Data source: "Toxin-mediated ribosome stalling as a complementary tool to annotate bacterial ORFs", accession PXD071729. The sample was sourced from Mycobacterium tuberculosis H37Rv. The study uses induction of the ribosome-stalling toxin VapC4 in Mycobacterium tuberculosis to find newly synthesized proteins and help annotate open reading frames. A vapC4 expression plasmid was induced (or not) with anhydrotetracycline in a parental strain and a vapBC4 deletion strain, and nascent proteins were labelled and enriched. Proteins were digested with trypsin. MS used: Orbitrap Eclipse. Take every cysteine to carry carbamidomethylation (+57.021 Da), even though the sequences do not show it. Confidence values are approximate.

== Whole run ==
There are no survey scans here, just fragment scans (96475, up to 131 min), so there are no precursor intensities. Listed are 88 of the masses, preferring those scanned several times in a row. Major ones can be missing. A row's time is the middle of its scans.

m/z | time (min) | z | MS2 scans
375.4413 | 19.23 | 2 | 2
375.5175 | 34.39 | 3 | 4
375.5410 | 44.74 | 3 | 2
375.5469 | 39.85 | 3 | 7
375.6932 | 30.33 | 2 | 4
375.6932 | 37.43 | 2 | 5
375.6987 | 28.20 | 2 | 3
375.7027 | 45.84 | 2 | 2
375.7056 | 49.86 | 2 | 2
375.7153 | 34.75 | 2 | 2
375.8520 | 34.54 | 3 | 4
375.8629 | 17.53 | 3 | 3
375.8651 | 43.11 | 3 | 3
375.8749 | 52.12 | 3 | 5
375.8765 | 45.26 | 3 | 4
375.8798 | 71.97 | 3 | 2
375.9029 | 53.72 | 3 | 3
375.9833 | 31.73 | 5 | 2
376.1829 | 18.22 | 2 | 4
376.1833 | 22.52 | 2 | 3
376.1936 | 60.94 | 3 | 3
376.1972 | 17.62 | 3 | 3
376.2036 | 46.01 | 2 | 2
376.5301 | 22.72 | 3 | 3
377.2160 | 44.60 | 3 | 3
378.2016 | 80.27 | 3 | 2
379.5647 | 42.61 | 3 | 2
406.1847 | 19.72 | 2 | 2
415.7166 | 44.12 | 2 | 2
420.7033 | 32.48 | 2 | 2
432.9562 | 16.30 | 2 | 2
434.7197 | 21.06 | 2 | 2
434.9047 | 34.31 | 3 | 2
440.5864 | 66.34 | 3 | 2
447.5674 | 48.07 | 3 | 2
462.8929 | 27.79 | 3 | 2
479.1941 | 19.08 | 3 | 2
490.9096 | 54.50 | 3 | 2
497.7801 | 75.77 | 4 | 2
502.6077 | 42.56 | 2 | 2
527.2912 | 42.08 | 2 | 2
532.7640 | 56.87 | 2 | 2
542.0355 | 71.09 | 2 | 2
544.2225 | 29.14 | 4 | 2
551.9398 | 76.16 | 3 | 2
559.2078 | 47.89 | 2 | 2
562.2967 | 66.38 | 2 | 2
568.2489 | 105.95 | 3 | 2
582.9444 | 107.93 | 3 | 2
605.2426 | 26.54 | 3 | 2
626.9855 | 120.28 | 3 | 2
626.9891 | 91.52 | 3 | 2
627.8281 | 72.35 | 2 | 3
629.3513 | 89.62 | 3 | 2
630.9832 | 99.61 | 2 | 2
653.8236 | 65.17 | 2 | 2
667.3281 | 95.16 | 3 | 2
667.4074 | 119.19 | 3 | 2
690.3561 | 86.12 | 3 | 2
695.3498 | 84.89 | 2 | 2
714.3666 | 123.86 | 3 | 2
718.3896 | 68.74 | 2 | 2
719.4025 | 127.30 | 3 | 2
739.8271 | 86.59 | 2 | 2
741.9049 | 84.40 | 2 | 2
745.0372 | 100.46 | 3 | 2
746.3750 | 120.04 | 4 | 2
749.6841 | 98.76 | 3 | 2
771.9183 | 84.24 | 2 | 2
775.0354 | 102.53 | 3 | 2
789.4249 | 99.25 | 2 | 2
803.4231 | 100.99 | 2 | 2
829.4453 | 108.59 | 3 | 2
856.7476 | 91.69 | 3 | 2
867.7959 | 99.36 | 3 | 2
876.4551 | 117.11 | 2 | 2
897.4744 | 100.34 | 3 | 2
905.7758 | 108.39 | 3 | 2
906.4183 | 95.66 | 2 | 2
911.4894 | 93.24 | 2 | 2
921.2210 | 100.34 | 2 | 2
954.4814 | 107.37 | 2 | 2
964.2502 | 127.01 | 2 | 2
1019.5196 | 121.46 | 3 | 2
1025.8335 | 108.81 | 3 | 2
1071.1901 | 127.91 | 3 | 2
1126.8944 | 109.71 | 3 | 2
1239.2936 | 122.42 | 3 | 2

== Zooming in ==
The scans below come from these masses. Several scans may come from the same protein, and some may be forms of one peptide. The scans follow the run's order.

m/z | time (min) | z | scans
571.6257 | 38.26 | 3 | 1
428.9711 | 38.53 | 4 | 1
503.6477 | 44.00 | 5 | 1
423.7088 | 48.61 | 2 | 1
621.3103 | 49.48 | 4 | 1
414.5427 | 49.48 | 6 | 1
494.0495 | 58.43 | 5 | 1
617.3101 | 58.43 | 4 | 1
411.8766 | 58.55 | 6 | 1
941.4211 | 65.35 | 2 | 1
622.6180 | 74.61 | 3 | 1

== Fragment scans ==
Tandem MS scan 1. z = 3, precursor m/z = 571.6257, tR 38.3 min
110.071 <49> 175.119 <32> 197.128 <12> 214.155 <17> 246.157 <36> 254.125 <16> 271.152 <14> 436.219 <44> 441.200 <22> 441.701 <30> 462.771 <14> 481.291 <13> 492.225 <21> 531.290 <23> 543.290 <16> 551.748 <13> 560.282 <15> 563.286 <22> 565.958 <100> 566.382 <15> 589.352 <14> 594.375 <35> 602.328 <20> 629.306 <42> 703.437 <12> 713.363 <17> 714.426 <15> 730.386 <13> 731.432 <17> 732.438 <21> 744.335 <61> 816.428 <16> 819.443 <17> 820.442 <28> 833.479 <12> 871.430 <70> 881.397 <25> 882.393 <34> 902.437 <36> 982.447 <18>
Proposed peptides:
1. NRPILHTHDAYGYR (99%)
From: Probable acyl-CoA dehydrogenase FadE8 (fadE8, I6X9J0)
Annotated peaks:
  110.071 immonium H
  175.119 y1+
  254.125 b2-NH3+
  271.152 b2+
  441.200 y7++
  481.291 b4+
  565.958 p-NH3+++
  566.382 a5+
  594.375 b5+
  629.306 y5+
  703.437 a6+
  731.432 b6+
  744.335 y6+
  881.397 y7+
  982.447 y8+
Likely also present: QLGDQAAVDAR/2 at m/z 572.29, with y2+ 246.157, y5+ 531.290, y6+ 602.328, y7+ 730.386, y9+ 902.437

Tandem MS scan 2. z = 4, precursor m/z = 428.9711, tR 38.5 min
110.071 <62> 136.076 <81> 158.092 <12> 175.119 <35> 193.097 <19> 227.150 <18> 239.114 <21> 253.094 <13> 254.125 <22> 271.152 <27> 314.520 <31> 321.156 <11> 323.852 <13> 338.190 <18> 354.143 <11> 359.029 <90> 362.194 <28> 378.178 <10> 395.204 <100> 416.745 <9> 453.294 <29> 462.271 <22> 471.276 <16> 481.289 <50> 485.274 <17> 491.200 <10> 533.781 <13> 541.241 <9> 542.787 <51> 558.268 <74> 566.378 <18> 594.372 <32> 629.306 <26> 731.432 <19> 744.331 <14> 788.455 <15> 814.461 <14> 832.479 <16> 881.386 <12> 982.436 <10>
The same neutral mass as scan 1, in a different charge state and at about the same time. Recurring here: that scan's b4+, b5+, b6+, y1+, y5+, y6+, y7+ and y8+.
Proposed peptides:
1. NRPILHTHDAYGYR (99%)
From: Probable acyl-CoA dehydrogenase FadE8 (fadE8, I6X9J0)
Annotated peaks:
  110.071 immonium H
  136.076 immonium Y
  158.092 y1-NH3+
  175.119 y1+
  239.114 int(HT)
  253.094 int(HD)
  254.125 b2-NH3+
  271.152 b2+
  321.156 y2-NH3+
  323.852 b8+++
  354.143 int(THD)
  362.194 b9+++
  378.178 y3-NH3+
  395.204 y3+
  416.745 b7++
  453.294 a4+
  481.289 b4+
  485.274 b8++
  491.200 int(HTHD)
  533.781 b9-H2O++
  541.241 y4-NH3+
  542.787 b9++
  558.268 y4+
  566.378 a5+
  594.372 b5+
  629.306 y5+
  731.432 b6+
  744.331 y6+
  832.479 b7+
  881.386 y7+
  982.436 y8+

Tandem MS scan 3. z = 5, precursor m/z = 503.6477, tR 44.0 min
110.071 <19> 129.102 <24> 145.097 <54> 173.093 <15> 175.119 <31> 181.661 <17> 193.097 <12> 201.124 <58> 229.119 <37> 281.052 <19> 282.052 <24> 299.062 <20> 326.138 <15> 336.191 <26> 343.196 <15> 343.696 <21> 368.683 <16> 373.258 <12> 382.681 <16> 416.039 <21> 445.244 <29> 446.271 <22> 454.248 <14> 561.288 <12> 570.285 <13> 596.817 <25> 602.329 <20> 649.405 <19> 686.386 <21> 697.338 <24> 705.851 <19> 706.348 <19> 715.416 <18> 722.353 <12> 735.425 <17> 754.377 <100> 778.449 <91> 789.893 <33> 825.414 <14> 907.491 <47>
Proposed peptides:
1. TAITHGM(+15.99)HAAPW(+31.99)ADDRPGAHVVR (85%)
From: Probable acyl-CoA dehydrogenase FadE8 (fadE8, I6X9J0)
Annotated peaks:
  110.071 immonium H
  145.097 a2+
  173.093 b2+
  175.119 y1+
  336.191 y9+++
  373.258 y3+
  446.271 y8++
  596.817 y11++
  697.338 y12-NH3++
  705.851 y12++
  706.348 y12++ isotope
  735.425 y7+
  754.377 y13++
  789.893 y14++
  825.414 y15++

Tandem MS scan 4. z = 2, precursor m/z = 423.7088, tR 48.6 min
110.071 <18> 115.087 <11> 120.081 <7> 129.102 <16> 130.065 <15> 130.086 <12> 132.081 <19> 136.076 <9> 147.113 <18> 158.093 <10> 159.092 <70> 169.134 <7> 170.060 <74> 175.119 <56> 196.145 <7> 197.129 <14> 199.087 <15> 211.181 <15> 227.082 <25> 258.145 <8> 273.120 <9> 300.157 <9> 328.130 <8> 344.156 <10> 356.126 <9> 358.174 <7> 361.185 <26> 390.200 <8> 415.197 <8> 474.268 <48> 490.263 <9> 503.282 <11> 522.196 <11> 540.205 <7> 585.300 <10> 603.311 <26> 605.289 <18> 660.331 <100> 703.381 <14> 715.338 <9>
Proposed peptides:
1. WGELADR (99%)
From: Probable acyl-CoA dehydrogenase FadE8 (fadE8, I6X9J0)
Annotated peaks:
  158.093 y1-NH3+
  159.092 immonium W
  175.119 y1+
  273.120 y2-NH3+
  300.157 int(GEL)
  344.156 y3-NH3+
  361.185 y3+
  415.197 p-NH3++
  474.268 y4+
  585.300 y5-H2O+
  603.311 y5+
  660.331 y6+

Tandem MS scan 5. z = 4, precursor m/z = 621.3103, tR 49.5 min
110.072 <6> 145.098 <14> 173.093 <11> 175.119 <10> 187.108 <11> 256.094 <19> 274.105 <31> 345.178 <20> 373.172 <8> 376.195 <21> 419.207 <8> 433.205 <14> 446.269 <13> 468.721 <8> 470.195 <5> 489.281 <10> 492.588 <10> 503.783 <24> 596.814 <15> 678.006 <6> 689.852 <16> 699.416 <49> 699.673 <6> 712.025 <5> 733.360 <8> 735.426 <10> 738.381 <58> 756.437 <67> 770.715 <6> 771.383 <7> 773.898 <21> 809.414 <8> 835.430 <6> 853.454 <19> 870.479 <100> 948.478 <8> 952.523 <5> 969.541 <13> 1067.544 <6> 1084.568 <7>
Against scan 3, this peptide measures about 31.99 Da lighter. Recurring here: that scan's b2+, y1+, y7+, y8++ and y11++. Moved by the same mass, divided by the ion's charge: that scan's y12++ to 689.852, y13++ to 738.381, y14++ to 773.898, y15++ to 809.414.
Proposed peptides:
1. TAITHGM(+15.99)HAAPWADDRPGAHVVR (90%)
From: Probable acyl-CoA dehydrogenase FadE8 (fadE8, I6X9J0)
Annotated peaks:
  110.072 immonium H
  145.098 a2+
  173.093 b2+
  175.119 y1+
  433.205 b8++
  446.269 y8++
  468.721 b9++
  492.588 y13+++
  503.783 y9++
  596.814 y11++
  689.852 y12++
  735.426 y7+
  738.381 y13++
  770.715 y21+++
  773.898 y14++
  809.414 y15++
Likely also present: ASDVNGPLINSR/2 at m/z 621.83, with b3+ 274.105, b4+ 373.172, y3+ 376.195, y4+ 489.281, y6+ 699.416, y7+ 756.437, y8+ 870.479

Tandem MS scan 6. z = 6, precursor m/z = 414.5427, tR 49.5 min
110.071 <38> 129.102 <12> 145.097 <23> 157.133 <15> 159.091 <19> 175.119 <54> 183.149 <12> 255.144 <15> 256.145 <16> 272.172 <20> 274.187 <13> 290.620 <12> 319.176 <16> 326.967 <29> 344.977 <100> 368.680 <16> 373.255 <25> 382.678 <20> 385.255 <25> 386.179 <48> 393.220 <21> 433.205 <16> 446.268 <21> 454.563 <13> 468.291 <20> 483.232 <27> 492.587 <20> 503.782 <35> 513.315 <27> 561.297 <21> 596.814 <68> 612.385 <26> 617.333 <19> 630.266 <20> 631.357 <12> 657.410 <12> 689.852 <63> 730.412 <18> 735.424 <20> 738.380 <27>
Same neutral mass as scan 5, at another charge and at about the same time. Shared peaks include that scan's y1+, y7+, y8++, y9++, y11++, y12++, y13++ and y13+++.
Proposed peptides:
1. TAITHGM(+15.99)HAAPWADDRPGAHVVR (99%)
From: Probable acyl-CoA dehydrogenase FadE8 (fadE8, I6X9J0)
Annotated peaks:
  110.071 immonium H
  145.097 a2+
  159.091 immonium W
  175.119 y1+
  274.187 y2+
  373.255 y3+
  433.205 b8++
  446.268 y8++
  492.587 y13+++
  503.782 y9++
  561.297 y10++
  596.814 y11++
  689.852 y12++
  735.424 y7+
  738.380 y13++

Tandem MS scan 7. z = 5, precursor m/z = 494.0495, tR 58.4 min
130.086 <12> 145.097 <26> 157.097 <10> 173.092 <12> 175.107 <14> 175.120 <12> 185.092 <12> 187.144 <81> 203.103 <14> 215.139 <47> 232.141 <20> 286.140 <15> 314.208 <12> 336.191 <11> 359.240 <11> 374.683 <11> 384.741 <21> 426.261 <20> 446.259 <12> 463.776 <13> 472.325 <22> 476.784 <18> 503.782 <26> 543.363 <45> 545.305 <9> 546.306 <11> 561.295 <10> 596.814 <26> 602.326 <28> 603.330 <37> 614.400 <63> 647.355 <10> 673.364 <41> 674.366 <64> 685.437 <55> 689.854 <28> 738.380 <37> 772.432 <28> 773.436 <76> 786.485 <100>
Relative to scan 5, the neutral mass is about 16.00 Da lighter. Recurring here: that scan's b2+, y1+, y9++, y11++, y12++ and y13++.
Proposed peptides:
1. TAITHGMHAAPWADDRPGAHVVR (90%)
From: Probable acyl-CoA dehydrogenase FadE8 (fadE8, I6X9J0)
Annotated peaks:
  145.097 a2+
  173.092 b2+
  175.120 y1+
  336.191 y9+++
  503.782 y9++
  561.295 y10++
  596.814 y11++
  689.854 y12++
  738.380 y13++
Likely also present: TLVAGVVDGR/2 at m/z 493.79, with b2+ 215.139, y2+ 232.141, b3+ 314.208, y5+ 545.305, y6+ 602.326, y7+ 673.364, y8+ 772.432

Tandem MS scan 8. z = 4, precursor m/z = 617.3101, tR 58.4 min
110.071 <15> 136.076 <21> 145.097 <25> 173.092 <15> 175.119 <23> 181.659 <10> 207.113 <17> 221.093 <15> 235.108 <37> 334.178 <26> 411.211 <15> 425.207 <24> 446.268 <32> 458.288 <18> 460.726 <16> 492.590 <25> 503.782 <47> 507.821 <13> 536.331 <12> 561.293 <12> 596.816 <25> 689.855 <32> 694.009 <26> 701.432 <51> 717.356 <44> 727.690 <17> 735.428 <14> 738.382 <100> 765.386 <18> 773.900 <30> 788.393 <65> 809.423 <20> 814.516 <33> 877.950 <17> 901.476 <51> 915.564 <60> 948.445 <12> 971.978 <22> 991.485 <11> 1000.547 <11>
Same neutral mass as scan 7, at another charge and at about the same time. Recurring here: that scan's b2+, y1+, y9++, y10++, y11++, y12++ and y13++.
Proposed peptides:
1. TAITHGMHAAPWADDRPGAHVVR (99%)
From: Probable acyl-CoA dehydrogenase FadE8 (fadE8, I6X9J0)
Annotated peaks:
  110.071 immonium H
  145.097 a2+
  173.092 b2+
  175.119 y1+
  425.207 b8++
  446.268 y8++
  460.726 b9++
  492.590 y13+++
  503.782 y9++
  561.293 y10++
  596.816 y11++
  689.855 y12++
  694.009 y19+++
  727.690 y20+++
  735.428 y7+
  738.382 y13++
  765.386 y21+++
  773.900 y14++
  809.423 y15++
  877.950 y16++
  971.978 y18++
  991.485 b10+
Likely also present: YAVLATPSAADR/2 at m/z 617.83, with b2+ 235.108, b3+ 334.178, y7+ 717.356, y8+ 788.393, y9+ 901.476, y10+ 1000.547

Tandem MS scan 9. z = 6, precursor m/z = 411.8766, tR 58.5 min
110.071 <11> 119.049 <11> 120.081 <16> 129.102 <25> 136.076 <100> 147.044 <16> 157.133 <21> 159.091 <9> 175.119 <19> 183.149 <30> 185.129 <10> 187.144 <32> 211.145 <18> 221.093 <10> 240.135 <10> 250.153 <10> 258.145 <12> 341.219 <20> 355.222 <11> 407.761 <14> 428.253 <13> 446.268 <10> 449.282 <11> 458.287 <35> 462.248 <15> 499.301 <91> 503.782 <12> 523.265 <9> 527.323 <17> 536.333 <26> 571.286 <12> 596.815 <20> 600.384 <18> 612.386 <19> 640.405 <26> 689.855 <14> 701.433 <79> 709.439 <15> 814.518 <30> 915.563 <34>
The same neutral mass as scan 8, at another charge and at about the same time. Shared peaks include that scan's y1+, y8++, y9++, y11++ and y12++.
Proposed peptides:
1. TAITHGMHAAPWADDRPGAHVVR (60%)
From: Probable acyl-CoA dehydrogenase FadE8 (fadE8, I6X9J0), if the peptide is right
Annotated peaks:
  110.071 immonium H
  159.091 immonium W
  175.119 y1+
  446.268 y8++
  503.782 y9++
  596.815 y11++
  689.855 y12++
Likely also present: YGVTLTVRPTK/3 at m/z 412.24, with b2+ 221.093, y5+ 600.384, y6+ 701.433, y7+ 814.518, y8+ 915.563

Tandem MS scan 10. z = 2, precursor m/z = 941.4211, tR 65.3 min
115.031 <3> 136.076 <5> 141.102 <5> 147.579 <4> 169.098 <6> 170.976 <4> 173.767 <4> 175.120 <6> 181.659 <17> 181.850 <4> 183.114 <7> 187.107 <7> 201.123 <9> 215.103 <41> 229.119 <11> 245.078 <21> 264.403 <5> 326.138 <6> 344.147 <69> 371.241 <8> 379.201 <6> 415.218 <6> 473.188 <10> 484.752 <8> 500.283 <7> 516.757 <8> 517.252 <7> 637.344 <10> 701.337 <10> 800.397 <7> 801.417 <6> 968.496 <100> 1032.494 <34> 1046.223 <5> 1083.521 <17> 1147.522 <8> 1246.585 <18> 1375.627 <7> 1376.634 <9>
Proposed peptides:
1. VDEVEYDPAYHELM(+15.99)R (90%)
From: Probable acyl-CoA dehydrogenase FadE8 (fadE8, I6X9J0)
Annotated peaks:
  136.076 immonium Y
  175.120 y1+
  187.107 a2+
  215.103 b2+
  326.138 b3-H2O+
  344.147 b3+
  371.241 y3-CH4SO+
  473.188 int(DEVE)
  484.752 y8-CH4SO++
  500.283 y4-CH4SO+
  516.757 y8++
  637.344 y5-CH4SO+
  701.337 y5+
  968.496 y8-CH4SO+
  1032.494 y8+
  1083.521 y9-CH4SO+
  1147.522 y9+
  1246.585 y10-CH4SO+
  1375.627 y11-CH4SO+
  1376.634 y11-CH4SO+ isotope

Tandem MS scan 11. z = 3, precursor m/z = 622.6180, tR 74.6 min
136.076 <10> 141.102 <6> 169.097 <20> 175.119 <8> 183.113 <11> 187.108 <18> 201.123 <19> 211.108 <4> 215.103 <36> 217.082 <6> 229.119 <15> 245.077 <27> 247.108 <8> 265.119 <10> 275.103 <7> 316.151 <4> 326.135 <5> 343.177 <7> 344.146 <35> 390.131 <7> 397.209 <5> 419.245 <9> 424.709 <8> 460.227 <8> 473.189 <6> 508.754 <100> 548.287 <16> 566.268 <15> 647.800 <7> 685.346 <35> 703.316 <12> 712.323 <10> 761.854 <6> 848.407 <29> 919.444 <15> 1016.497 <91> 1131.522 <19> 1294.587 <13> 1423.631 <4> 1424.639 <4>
Relative to scan 10, the neutral mass is about 16.00 Da lighter. Recurring here: scan 10's b2+, b3+ and y1+. Moved by the same mass, divided by the ion's charge: that scan's y5+ to 685.346, y8+ to 1016.497, y8++ to 508.754, y9+ to 1131.522.
Proposed peptides:
1. VDEVEYDPAYHELMR (99%)
From: Probable acyl-CoA dehydrogenase FadE8 (fadE8, I6X9J0)
Annotated peaks:
  136.076 immonium Y
  141.102 int(PA-CO)
  169.097 int(PA)
  175.119 y1+
  187.108 a2+
  201.123 int(EV-CO)
  211.108 int(EV-H2O)
  215.103 b2+
  217.082 int(DE-CO)
  229.119 int(EV)
  245.077 int(DE)
  316.151 a3+
  326.135 b3-H2O+
  343.177 y5++
  344.146 b3+
  419.245 y3+
  424.709 y6++
  460.227 y7++
  473.189 int(DEVE)
  508.754 y8++
  548.287 y4+
  566.268 y9++
  647.800 y10++
  685.346 y5+
  703.316 y11-H2O++
  712.323 y11++
  761.854 y12++
  848.407 y6+
  919.444 y7+
  1016.497 y8+
  1131.522 y9+
  1294.587 y10+
  1423.631 y11+
  1424.639 y11+ isotope

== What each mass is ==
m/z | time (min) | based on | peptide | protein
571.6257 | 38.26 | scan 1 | NRPILHTHDAYGYR | fadE8
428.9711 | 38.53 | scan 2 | NRPILHTHDAYGYR | fadE8
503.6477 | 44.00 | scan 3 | TAITHGM(+15.99)HAAPW(+31.99)ADDRPGAHVVR | fadE8
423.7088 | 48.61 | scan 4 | WGELADR | fadE8
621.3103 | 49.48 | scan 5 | TAITHGM(+15.99)HAAPWADDRPGAHVVR | fadE8
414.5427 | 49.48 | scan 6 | TAITHGM(+15.99)HAAPWADDRPGAHVVR | fadE8
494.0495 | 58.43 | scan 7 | TAITHGMHAAPWADDRPGAHVVR | fadE8
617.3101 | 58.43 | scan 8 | TAITHGMHAAPWADDRPGAHVVR | fadE8
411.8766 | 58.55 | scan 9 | TAITHGMHAAPWADDRPGAHVVR (uncertain) | fadE8, if the peptide is right
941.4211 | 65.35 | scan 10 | VDEVEYDPAYHELM(+15.99)R | fadE8
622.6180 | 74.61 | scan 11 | VDEVEYDPAYHELMR | fadE8

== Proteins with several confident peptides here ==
- Scans 1, 2, 3, 4, 5, 6, 7, 8, 10 and 11: 4 peptides of Probable acyl-CoA dehydrogenase FadE8 (fadE8, I6X9J0). These scans cover residues 56-114 of its 542 residues. Scan 9 may belong here too.